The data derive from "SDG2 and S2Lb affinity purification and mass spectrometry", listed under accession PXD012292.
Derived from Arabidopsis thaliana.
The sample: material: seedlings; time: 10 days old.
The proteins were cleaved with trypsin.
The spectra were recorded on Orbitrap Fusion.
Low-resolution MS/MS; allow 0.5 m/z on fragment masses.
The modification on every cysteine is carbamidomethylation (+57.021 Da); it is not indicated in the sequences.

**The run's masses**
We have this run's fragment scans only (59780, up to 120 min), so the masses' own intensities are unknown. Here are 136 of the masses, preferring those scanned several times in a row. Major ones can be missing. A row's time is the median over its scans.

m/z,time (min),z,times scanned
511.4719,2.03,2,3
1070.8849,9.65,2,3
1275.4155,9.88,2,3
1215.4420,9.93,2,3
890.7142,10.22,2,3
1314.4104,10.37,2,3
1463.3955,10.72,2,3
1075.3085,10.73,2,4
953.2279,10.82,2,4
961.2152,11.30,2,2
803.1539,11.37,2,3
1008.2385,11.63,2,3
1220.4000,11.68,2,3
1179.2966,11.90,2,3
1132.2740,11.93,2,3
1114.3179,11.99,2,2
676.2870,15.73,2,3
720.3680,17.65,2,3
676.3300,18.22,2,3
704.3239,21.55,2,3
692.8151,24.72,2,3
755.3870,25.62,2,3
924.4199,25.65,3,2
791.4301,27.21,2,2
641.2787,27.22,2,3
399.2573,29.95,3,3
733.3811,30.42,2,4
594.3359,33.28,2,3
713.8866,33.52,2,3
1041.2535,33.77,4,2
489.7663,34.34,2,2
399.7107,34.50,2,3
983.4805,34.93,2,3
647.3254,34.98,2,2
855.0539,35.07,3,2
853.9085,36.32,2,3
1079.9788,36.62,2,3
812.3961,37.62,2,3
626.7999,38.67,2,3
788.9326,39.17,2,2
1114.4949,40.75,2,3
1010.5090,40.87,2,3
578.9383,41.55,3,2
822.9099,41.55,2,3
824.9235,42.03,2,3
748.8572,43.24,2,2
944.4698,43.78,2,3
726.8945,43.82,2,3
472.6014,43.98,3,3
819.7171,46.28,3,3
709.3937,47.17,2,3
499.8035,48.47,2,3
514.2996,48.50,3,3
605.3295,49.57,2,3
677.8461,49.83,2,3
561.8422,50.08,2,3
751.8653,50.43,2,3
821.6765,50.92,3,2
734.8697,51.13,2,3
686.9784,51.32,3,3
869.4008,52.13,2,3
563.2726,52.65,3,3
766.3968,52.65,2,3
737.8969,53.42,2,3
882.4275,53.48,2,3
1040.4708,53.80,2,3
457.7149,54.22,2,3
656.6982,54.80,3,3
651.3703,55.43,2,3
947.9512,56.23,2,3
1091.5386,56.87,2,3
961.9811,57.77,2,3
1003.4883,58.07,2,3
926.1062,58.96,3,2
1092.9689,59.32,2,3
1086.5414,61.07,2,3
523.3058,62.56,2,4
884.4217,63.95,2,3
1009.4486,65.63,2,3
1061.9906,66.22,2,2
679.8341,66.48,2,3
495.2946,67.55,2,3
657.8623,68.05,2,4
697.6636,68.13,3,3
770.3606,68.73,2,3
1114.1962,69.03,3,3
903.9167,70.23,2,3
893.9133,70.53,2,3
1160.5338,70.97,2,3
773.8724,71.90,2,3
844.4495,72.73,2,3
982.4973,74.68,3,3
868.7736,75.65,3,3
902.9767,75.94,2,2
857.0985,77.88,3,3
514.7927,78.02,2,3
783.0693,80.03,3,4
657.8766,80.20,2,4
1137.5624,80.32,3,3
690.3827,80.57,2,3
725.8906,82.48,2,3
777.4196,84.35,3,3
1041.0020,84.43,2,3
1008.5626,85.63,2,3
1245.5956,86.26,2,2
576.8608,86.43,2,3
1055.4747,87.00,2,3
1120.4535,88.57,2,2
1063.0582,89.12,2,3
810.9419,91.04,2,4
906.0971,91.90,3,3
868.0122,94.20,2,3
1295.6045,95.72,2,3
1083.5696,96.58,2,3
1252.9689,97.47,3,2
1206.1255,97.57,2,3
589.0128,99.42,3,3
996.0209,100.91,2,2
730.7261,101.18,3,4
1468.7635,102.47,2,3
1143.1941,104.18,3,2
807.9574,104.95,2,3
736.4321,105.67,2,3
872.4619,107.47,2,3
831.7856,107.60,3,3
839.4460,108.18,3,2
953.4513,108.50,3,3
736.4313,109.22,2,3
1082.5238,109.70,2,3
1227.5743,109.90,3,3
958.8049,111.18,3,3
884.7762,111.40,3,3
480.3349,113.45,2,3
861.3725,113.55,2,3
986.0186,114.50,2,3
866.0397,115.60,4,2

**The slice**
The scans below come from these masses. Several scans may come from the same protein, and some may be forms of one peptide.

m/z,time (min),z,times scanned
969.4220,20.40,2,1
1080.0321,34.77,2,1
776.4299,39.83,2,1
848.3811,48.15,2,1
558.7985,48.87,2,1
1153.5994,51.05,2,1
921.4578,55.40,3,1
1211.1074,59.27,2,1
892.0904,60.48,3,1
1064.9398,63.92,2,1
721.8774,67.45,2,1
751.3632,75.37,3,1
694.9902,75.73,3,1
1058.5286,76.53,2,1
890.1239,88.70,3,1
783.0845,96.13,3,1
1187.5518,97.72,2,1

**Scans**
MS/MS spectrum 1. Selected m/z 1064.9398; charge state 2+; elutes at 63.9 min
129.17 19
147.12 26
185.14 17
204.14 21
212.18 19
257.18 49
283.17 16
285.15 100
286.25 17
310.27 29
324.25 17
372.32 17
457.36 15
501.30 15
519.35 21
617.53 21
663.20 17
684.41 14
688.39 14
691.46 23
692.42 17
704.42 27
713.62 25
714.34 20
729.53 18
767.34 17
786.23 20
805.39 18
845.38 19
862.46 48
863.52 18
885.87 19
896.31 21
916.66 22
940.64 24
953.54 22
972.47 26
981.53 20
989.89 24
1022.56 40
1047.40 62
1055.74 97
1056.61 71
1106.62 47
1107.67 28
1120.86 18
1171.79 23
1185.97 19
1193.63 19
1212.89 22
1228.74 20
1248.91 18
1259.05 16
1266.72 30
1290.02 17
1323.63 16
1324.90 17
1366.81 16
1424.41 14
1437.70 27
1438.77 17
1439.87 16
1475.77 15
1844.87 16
Peaks accounted for: 147.12 (y1 +K) | 310.27 (y2 +Y) | 457.36 (y3 +F) | 617.53 (y4 +C) | 704.42 (y5 +S) | 1106.62 (y9) | 1266.72 (y10 +C) | 1437.70 (y12 +GN) | 285.15 (b2 +HF) | 372.32 (b3 +S) | 519.35 (b4 +F) | 691.46 (b6 +GD) | 1022.56 (b9 +GNC) | 1323.63 (b12 +PFG) | 129.17 (y1-18) | 501.30 (b4-18) | 257.18 (a2) | 805.39 (y6 or y14^2+) | 845.38 (b8-17 or y7-17) | 862.46 (y7 or b8) | 1055.74 (p-18^2+) | 1107.67 (y9 iso1) | 1438.77 (y12 iso1)
Best hit: HFSFGDGNCPFGTSCFYK isolated at M+1
Posterior probability: 98%
Runners-up: -

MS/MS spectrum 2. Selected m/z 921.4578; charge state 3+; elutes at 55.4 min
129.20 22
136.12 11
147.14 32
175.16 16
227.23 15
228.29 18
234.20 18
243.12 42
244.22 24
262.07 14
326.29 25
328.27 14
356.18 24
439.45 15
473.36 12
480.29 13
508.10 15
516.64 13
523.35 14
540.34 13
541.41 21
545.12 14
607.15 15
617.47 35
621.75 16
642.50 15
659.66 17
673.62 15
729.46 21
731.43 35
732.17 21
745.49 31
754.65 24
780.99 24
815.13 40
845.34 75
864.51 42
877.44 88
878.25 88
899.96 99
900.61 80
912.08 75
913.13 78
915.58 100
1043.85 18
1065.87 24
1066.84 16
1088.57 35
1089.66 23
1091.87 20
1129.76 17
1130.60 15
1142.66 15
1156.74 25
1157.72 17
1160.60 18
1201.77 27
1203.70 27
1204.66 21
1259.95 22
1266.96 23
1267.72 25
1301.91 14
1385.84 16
Peaks accounted for: 147.14 (y1 +K) | 234.20 (y2 +S) | 617.47 (y6) | 745.49 (y7 +K) | 480.29 (y9^2+ +DV) | 1088.57 (y10 +E) | 1201.77 (y11 +I) | 1065.87 (y20^2+) | 1203.70 (y22^2+ +M(+15.99)E) | 243.12 (b2 +NQ) | 356.18 (b3 +L) | 1160.60 (b10) | 731.43 (b13^2+ +GED) | 780.99 (b14^2+ +V) | 129.20 (y1-18) | 1142.66 (b10-18) | 328.27 (a3) | 1089.66 (y10 iso1)
Best hit: NQLM(+15.99)ESLKAEGEDVIEDVKPTGQSK isolated at M+1
Posterior probability: 99%
Runners-up: -

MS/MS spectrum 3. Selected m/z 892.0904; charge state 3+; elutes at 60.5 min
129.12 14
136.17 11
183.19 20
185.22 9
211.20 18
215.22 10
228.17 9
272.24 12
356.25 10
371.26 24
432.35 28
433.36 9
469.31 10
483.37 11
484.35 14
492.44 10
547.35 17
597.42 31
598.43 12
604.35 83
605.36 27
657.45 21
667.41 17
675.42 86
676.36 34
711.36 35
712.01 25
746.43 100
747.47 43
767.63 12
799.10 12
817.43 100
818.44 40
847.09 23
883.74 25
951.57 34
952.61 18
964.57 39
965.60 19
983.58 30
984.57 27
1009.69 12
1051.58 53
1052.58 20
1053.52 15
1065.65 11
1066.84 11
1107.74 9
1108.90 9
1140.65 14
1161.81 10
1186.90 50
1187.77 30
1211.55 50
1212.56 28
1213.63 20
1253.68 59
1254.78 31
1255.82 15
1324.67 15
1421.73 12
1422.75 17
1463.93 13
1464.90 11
Peaks accounted for: 272.24 (y2 +PR) | 432.35 (y3 +C) | 547.35 (y4 +D) | 604.35 (y5 +G) | 675.42 (y6 +A) | 746.43 (y7 +A) | 817.43 (y8 +A) | 964.57 (y9 +F) | 1051.58 (y10 +S) | 1211.55 (y11 +C) | 1324.67 (y12 +I) | 1421.73 (y13 +P) | 711.36 (y13^2+) | 1009.69 (y18^2+) | 1186.90 (y22^2+) | 657.45 (b7) | 1140.65 (b11) | 1253.68 (b12 +L) | 1463.93 (b14 +PI) | 847.09 (b16-18^2+) | 983.58 (a10) | 433.36 (y3 iso1) | 605.36 (y5 iso1) | 676.36 (y6 iso1) | 747.47 (y7 iso1) | 818.44 (y8 iso1) | 965.60 (y9 iso1) | 1052.58 (y10 iso1) | 1212.56 (y11 iso1) | 1254.78 (b12 iso1) | 1464.90 (b14 iso1)
Best hit: TSNPGTVKPEELPICSFAAAGDCPR
Posterior probability: 99%
Runners-up: -

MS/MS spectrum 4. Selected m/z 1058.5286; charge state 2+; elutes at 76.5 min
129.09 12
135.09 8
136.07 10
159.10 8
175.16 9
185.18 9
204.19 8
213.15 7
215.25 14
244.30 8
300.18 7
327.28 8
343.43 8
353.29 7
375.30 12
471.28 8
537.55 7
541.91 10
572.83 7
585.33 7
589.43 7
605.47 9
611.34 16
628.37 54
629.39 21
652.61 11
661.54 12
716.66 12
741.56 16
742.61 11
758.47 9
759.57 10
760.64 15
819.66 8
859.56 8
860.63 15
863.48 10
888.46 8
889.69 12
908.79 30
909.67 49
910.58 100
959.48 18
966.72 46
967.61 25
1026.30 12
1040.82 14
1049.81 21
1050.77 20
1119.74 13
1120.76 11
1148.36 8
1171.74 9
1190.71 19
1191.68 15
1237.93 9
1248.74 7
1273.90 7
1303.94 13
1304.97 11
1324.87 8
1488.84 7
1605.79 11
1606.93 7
Peaks accounted for: 175.16 (y1 +R) | 375.30 (y3 +AE) | 628.37 (y6 +PGV) | 741.56 (y7 +L) | 888.46 (y8 +F) | 959.48 (y9 +A) | 1119.74 (y10 +C) | 1190.71 (y11 +A) | 1303.94 (y12 +L) | 652.61 (y12^2+) | 1605.79 (y15 +SNT) | 966.72 (y19^2+) | 185.18 (b2 +PS) | 353.29 (b4 +PA) | 1488.84 (b15) | 611.34 (y6-17) | 1049.81 (p-18^2+) | 629.39 (y6 iso1) | 1120.76 (y10 iso1) | 1191.68 (y11 iso1) | 1304.97 (y12 iso1) | 1606.93 (y15 iso1)
Best hit: PSPASASNTLACAFLPGVAER
Posterior probability: 99%
Runners-up: -

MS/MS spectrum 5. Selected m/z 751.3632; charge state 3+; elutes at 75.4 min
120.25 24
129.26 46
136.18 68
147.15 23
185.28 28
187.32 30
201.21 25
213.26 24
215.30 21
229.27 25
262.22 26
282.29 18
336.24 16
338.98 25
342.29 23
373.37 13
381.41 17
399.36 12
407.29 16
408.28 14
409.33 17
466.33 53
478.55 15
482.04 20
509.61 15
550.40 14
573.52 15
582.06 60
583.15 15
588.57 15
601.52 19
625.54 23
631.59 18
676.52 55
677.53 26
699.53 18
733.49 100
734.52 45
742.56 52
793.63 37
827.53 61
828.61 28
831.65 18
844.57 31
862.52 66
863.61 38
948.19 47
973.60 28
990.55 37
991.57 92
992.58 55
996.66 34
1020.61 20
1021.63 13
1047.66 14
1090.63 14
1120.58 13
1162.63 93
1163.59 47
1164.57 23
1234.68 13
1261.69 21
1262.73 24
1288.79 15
Peaks accounted for: 147.15 (y1 +K) | 262.22 (y2 +D) | 409.33 (y3 +F) | 466.33 (y4 +G) | 676.52 (y6 +PL) | 338.98 (y6^2+) | 733.49 (y7 +G) | 862.52 (y8 +E) | 991.57 (y9 +E) | 1090.63 (y10 +V) | 1262.73 (y12 +GD) | 625.54 (b5) | 827.53 (b7 +MA) | 990.55 (b8 +Y) | 1047.66 (b9 +G) | 1162.63 (b10 +D) | 582.06 (b10^2+) | 1261.69 (b11 +V) | 631.59 (b11^2+) | 129.26 (y1-18) | 973.60 (b8-17 or y9-18) | 120.25 (immonium F) | 136.18 (immonium Y) | 677.53 (y6 iso1) | 734.52 (y7 iso1) | 828.61 (b7 iso1) | 863.61 (y8 iso1) | 992.58 (y9 iso1) | 1163.59 (b10 iso1)
Best hit: LLNHFMAYGDVEEGPLGFDK
Posterior probability: 99%
Runners-up: -

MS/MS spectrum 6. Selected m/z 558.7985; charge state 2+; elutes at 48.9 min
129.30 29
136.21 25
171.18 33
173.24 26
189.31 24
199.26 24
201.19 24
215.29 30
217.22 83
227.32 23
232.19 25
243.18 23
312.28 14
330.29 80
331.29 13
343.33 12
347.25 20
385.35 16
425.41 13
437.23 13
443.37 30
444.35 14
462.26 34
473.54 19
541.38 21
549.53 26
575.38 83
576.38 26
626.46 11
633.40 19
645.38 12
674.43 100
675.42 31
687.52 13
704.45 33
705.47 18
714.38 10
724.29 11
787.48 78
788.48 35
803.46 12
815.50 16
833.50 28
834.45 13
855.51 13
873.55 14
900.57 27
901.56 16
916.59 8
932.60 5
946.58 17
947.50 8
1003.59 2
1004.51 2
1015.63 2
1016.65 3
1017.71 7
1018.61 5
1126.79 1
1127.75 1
Peaks accounted for: 232.19 (y2 +GR) | 347.25 (y3 +D) | 462.26 (y4 +D) | 575.38 (y5 +I) | 674.43 (y6 +V) | 787.48 (y7 +L) | 900.57 (y8 +I) | 217.22 (b2 +SE) | 330.29 (b3 +I) | 443.37 (b4 +L) | 312.28 (b3-18) | 425.41 (b4-18) | 189.31 (a2) | 576.38 (y5 iso1) | 675.42 (y6 iso1) | 788.48 (y7 iso1) | 901.56 (y8 iso1)
Best hit: SEILVIDDGR
Posterior probability: 99%
Runners-up: -

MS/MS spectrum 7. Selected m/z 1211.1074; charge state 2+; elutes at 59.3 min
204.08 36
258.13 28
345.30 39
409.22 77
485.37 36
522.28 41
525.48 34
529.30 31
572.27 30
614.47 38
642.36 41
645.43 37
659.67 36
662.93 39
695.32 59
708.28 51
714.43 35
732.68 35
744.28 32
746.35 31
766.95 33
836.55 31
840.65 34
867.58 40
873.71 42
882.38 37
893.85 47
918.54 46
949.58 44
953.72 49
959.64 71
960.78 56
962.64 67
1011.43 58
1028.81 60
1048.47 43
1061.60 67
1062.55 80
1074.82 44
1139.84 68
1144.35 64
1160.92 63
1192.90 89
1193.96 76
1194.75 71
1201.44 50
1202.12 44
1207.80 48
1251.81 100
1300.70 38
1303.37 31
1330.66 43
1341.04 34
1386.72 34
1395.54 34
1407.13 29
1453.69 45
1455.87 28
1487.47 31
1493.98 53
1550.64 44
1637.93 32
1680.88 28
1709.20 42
Peaks accounted for: 409.22 (y3 +SM(+15.99)R) | 522.28 (y4 +I) | 708.28 (y6 +AD) | 949.58 (y8 +QI) | 1251.81 (y12) | 1493.98 (y14 +NQ) | 1550.64 (y15 +G) | 1637.93 (y16 +S) | 1061.60 (y21^2+) | 529.30 (b5) | 642.36 (b6 +L) | 1455.87 (b16-17) | 1202.12 (p-18^2+)
Best hit: VTVTQLAASGNQGTGSQIADISM(+15.99)R
Posterior probability: 99%
Runners-up: -

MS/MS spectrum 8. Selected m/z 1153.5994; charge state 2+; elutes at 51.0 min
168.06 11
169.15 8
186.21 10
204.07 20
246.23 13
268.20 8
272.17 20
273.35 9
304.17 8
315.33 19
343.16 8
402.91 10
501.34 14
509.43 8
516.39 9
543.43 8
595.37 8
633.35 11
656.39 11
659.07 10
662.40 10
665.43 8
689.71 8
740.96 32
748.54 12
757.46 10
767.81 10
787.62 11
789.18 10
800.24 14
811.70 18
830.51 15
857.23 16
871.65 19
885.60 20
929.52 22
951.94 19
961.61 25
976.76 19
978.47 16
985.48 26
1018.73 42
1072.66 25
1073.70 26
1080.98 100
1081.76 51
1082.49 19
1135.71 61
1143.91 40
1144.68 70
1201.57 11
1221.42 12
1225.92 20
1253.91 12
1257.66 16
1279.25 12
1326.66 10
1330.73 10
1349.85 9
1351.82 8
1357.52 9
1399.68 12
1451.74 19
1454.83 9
Peaks accounted for: no ion series assigned
Best hit: no confident match

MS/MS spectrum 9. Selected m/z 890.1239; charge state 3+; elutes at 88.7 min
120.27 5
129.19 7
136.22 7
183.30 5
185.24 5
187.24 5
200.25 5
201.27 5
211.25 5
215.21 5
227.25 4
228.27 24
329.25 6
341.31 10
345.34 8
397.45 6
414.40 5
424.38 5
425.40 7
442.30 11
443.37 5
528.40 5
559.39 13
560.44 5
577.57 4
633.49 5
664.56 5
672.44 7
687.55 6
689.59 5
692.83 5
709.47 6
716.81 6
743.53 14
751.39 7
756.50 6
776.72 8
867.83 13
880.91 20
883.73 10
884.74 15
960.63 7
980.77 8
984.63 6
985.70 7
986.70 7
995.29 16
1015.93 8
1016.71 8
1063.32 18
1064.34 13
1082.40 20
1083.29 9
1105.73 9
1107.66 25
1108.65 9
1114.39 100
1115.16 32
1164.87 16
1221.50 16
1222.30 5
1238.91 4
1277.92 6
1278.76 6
Peaks accounted for: 345.34 (y3 +PTK) | 1238.91 (y12) | 980.77 (y18^2+) | 1114.39 (y21^2+ +PVA) | 1164.87 (y22^2+ +T) | 1221.50 (y23^2+ +L) | 228.27 (b2 +IN) | 341.31 (b3 +L) | 442.30 (b4 +T) | 709.47 (b7 +PVA) | 129.19 (y1-18) | 211.25 (b2-17) | 424.38 (b4-18) | 425.40 (b4-17) | 200.25 (a2) | 120.27 (immonium F)
Best hit: INLTPVALM(+15.99)EATCFANTAFGGKPTK
Posterior probability: 90%
Runners-up: -

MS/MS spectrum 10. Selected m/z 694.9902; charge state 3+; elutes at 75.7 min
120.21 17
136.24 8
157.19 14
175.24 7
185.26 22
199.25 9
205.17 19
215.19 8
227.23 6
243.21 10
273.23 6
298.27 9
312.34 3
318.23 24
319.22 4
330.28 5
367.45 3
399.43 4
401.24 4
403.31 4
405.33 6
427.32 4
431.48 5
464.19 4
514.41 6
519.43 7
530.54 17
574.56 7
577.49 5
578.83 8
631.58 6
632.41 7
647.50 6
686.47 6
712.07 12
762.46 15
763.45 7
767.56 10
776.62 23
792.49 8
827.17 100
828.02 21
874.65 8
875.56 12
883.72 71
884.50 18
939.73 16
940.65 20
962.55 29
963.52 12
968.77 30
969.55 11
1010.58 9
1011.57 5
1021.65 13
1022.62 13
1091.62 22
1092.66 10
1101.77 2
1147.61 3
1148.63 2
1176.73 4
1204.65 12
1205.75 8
Peaks accounted for: 175.24 (y1 +R) | 519.43 (y4 +ACI) | 632.41 (y5 +I) | 792.49 (y6 +C) | 1010.58 (y8 +AF) | 1147.61 (y9 +H) | 574.56 (y9^2+) | 712.07 (y11^2+ +CD) | 776.62 (y12^2+ +E) | 827.17 (y13^2+ +T) | 883.72 (y14^2+ +L) | 968.77 (y16^2+ +GL) | 205.17 (b2 +FG) | 318.23 (b3 +L) | 157.19 (y1-18) | 767.56 (y12-18^2+) | 874.65 (y14-18^2+) | 514.41 (b5-18) | 403.31 (a4) | 939.73 (y7 or y15^2+) | 120.21 (immonium F) | 1011.57 (y8 iso1) | 1148.63 (y9 iso1)
Best hit: FGLLTECDHAFCIACIR
Posterior probability: 99%
Runners-up: -

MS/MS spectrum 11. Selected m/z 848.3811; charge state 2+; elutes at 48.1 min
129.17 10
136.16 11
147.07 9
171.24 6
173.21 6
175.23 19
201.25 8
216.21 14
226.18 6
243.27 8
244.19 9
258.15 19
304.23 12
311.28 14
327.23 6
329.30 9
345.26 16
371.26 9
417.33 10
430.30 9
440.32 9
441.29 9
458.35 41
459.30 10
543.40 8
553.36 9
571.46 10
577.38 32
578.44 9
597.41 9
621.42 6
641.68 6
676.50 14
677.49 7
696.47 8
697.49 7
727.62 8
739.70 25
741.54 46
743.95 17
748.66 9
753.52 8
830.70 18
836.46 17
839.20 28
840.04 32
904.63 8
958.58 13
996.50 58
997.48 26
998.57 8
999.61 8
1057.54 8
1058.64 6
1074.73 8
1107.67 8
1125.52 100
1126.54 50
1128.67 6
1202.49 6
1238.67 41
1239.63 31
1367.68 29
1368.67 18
Peaks accounted for: 175.23 (y1 +R) | 304.23 (y2 +E) | 417.33 (y3 +L) | 577.38 (y4 +C) | 676.50 (y5 +V) | 836.46 (y6 +C) | 996.50 (y7 +C) | 1125.52 (y8 +E) | 1238.67 (y9 +I) | 1367.68 (y10 +E) | 748.66 (y11^2+ +Q) | 201.25 (b2 +LS) | 329.30 (b3 +Q) | 458.35 (b4 +E) | 571.46 (b5 +I) | 1107.67 (y8-18) | 311.28 (b3-18) | 440.32 (b4-18) | 441.29 (b4-17) | 553.36 (b5-18) | 173.21 (a2) | 430.30 (a4) | 543.40 (a5) | 459.30 (b4 iso1) | 578.44 (y4 iso1) | 677.49 (y5 iso1) | 997.48 (y7 iso1) | 1126.54 (y8 iso1) | 1239.63 (y9 iso1) | 1368.67 (y10 iso1)
Best hit: LSQEIECCVCLER
Posterior probability: 99%
Runners-up: -

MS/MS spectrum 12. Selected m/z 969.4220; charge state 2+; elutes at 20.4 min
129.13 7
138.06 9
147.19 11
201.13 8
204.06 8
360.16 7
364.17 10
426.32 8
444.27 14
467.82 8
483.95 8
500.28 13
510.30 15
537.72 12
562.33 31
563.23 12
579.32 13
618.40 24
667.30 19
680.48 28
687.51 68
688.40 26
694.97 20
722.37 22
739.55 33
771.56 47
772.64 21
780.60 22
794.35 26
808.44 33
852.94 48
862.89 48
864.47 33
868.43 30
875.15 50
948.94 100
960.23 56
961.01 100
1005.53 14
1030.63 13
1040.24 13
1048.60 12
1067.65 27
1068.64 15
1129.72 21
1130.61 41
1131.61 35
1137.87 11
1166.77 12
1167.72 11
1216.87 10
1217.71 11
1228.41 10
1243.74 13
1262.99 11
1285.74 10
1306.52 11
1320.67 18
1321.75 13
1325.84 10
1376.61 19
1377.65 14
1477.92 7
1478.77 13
Peaks accounted for: 147.19 (y1 +K) | 204.06 (y2 +G) | 364.17 (y3 +C) | 562.33 (y5 +PT) | 722.37 (y6 +C) | 1130.61 (y10) | 1243.74 (y11 +I) | 1477.92 (y13 +PH) | 739.55 (y13^2+) | 808.44 (b7) | 1376.61 (b12) | 129.13 (y1-18) | 875.15 (y15-18^2+) | 444.27 (b4-17) | 667.30 (a6) | 960.23 (p-18^2+) | 563.23 (y5 iso1) | 1131.61 (y10 iso1) | 1377.65 (b12 iso1)
Best hit: GNECPHIHGTICPTCGK
Posterior probability: 98%
Runners-up: -

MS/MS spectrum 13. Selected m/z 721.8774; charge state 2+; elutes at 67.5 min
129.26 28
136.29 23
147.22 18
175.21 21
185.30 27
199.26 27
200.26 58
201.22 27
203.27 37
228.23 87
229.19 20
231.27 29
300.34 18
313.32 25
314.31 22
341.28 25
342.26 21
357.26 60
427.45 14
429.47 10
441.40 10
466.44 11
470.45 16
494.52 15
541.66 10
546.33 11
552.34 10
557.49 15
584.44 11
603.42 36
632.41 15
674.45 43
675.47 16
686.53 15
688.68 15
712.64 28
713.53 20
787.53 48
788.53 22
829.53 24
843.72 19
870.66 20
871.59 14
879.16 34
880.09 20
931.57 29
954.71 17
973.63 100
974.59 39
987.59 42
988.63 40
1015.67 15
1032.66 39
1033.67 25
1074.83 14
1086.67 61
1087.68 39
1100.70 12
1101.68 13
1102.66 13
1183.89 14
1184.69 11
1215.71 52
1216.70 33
Peaks accounted for: 175.21 (y1 +R) | 546.33 (y4 +EEL) | 603.42 (y5 +G) | 674.45 (y6 +A) | 787.53 (y7 +I) | 973.63 (y9 +GE) | 1086.67 (y10 +L) | 1215.71 (y11 +E) | 228.23 (b2 +NL) | 357.26 (b3 +E) | 470.45 (b4 +L) | 200.26 (a2) | 675.47 (y6 iso1) | 788.53 (y7 iso1) | 974.59 (y9 iso1) | 1087.68 (y10 iso1) | 1216.70 (y11 iso1)
Best hit: NLELGEIAGEELR
Posterior probability: 99%
Runners-up: -

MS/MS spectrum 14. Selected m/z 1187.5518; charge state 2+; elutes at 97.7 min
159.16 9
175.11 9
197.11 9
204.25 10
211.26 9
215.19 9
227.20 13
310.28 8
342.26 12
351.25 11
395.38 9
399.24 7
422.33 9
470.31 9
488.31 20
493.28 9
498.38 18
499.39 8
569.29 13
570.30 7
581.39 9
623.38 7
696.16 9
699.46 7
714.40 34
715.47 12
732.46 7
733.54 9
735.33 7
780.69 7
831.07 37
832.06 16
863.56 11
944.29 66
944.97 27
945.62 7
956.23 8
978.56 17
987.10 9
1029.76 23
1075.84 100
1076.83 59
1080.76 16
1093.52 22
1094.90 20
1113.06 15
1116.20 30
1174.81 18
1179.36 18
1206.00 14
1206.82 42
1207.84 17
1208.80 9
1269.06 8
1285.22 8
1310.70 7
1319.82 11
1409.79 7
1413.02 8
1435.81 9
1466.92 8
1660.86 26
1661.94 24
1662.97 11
Peaks accounted for: 351.25 (y3 +GFK) | 422.33 (y4 +A) | 493.28 (y5 +A) | 735.33 (y7 +LE) | 863.56 (y8 +Q) | 978.56 (y9 +D) | 1093.52 (y10 +D) | 1206.82 (y11 +I) | 1319.82 (y12 +L) | 1660.86 (y15 +PED) | 831.07 (y15^2+) | 944.29 (y17^2+ +PE) | 1080.76 (y20^2+ +ASD) | 215.19 (b2 +VD) | 488.31 (b5 +ASD) | 714.40 (b7 +PE) | 197.11 (b2-18) | 470.31 (b5-18) | 715.47 (b7 iso1) | 1207.84 (y11 iso1) | 1661.94 (y15 iso1)
Best hit: VDASDPEPEDLIDDQLEAAGFK
Posterior probability: 99%
Runners-up: -

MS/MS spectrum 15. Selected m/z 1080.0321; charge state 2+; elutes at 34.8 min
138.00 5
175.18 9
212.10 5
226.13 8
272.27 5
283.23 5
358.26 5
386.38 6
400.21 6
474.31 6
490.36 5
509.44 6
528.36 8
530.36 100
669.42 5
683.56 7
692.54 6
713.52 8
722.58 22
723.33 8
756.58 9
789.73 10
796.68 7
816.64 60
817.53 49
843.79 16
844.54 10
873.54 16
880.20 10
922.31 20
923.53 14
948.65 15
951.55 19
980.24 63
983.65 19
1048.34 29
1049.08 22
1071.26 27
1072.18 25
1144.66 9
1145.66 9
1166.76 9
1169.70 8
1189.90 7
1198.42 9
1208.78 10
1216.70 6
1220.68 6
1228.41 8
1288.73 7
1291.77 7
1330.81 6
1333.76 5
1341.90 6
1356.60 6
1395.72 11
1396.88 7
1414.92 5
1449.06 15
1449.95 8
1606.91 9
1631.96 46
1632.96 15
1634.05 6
Peaks accounted for: 490.36 (y5) | 951.55 (y10) | 1216.70 (y12 +HQ) | 980.24 (y19^2+) | 683.56 (b7) | 1208.78 (b11) | 386.38 (y4-17) | 1198.42 (y12-18) | 1288.73 (b12-17) | 1071.26 (p-18^2+)
Best hit: SLPNATVM(+15.99)IHQPSGGYSGQAK
Posterior probability: 90%
Runners-up: -

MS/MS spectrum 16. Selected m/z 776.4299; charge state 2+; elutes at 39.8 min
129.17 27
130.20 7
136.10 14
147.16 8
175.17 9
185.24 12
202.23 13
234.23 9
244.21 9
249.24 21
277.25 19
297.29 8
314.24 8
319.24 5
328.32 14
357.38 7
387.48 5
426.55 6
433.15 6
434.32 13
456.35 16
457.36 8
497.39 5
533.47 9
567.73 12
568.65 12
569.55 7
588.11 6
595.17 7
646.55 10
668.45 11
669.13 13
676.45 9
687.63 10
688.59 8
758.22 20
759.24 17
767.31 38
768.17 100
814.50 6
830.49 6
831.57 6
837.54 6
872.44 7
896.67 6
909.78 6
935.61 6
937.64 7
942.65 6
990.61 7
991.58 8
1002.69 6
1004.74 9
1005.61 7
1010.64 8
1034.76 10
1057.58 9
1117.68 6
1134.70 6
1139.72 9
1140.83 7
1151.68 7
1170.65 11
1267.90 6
Peaks accounted for: 147.16 (y1 +K) | 234.23 (y2 +S) | 434.32 (y4 +SL) | 533.47 (y5 +V) | 646.55 (y6 +L) | 896.67 (y8 +LH) | 1010.64 (y9 +N) | 1139.72 (y10 +E) | 314.24 (b3 +QGQ) | 129.17 (y1-18) | 297.29 (b3-17) | 1002.69 (b9-17) | 991.58 (a9) | 767.31 (p-18^2+) | 1140.83 (y10 iso1)
Best hit: QGQVENLHLVSLSK
Posterior probability: 98%
Runners-up: -

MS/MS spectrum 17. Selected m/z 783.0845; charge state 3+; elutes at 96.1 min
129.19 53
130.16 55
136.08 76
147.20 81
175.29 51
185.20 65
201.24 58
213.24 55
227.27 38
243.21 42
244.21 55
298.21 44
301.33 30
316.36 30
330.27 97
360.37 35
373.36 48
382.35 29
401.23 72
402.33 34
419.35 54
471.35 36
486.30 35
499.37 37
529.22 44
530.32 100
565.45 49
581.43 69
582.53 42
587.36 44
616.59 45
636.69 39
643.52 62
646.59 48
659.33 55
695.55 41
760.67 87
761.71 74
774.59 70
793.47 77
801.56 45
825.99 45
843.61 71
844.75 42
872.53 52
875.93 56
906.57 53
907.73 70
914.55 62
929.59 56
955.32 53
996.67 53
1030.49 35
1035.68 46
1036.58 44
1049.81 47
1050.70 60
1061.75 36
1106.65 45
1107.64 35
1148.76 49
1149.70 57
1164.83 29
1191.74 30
Peaks accounted for: 147.20 (y1 +K) | 530.32 (y6) | 643.52 (y7 +L) | 843.61 (y9 +SL) | 914.55 (y10 +A) | 1061.75 (y11 +M(+15.99)) | 1148.76 (y12 +S) | 185.20 (b2 +SP) | 298.21 (b3 +I) | 486.30 (b5 +ST) | 872.53 (b8 +ICL) | 929.59 (b9 +G) | 129.19 (y1-18) | 581.43 (b6-18) | 844.75 (y9 iso1)
Best hit: SPISTICLGQAASM(+15.99)ASLLLAAGAK
Posterior probability: 99%
Runners-up: -

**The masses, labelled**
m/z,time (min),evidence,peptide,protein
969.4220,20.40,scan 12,GNECPHIHGTICPTCGK,At3g63550
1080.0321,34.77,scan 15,SLPNATVM(+15.99)IHQPSGGYSGQAK,CLPP2
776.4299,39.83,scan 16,QGQVENLHLVSLSK,PCMP-H90
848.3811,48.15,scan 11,LSQEIECCVCLER,At3g63550
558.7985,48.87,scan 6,SEILVIDDGR,QSOX2
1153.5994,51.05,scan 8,unlabelled,-
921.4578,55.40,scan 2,NQLM(+15.99)ESLKAEGEDVIEDVKPTGQSK isolated at M+1,At5g05010
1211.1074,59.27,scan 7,VTVTQLAASGNQGTGSQIADISM(+15.99)R,UBA2C
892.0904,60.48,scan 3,TSNPGTVKPEELPICSFAAAGDCPR,At3g63550
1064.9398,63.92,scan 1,HFSFGDGNCPFGTSCFYK isolated at M+1,At3g63550
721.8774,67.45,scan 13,NLELGEIAGEELR,PCMP-H90
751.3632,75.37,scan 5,LLNHFMAYGDVEEGPLGFDK,UBA2C
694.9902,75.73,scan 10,FGLLTECDHAFCIACIR,At3g63550
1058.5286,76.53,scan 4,PSPASASNTLACAFLPGVAER,At3g63550
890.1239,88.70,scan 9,INLTPVALM(+15.99)EATCFANTAFGGKPTK,At3g24170
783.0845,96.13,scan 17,SPISTICLGQAASM(+15.99)ASLLLAAGAK,CLPP2
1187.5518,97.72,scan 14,VDASDPEPEDLIDDQLEAAGFK,HDT3

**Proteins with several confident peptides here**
- Scans 1, 3, 4, 10, 11 and 12: 6 peptides of Putative RING-type E3 ubiquitin transferase C3H69 (At3g63550, E0X9N4). These scans cover residues 72-92, 121-162, 192-204, 216-232 and 293-310 of its 350 residues.
- Scans 5 and 7: 2 peptides of UBP1-associated protein 2C (UBA2C, Q9LKA4). These scans cover residues 144-167 and 183-202 of its 404 residues.
- Scans 13 and 16: 2 peptides of Pentatricopeptide repeat-containing protein At5g13270, chloroplastic (PCMP-H90, Q9LYU9). These scans cover residues 47-60 and 571-583 of its 752 residues.
- Scans 15 and 17: 2 peptides of ATP-dependent Clp protease proteolytic subunit 2, mitochondrial (CLPP2, Q9FN42). These scans cover residues 115-138 and 143-163 of its 241 residues.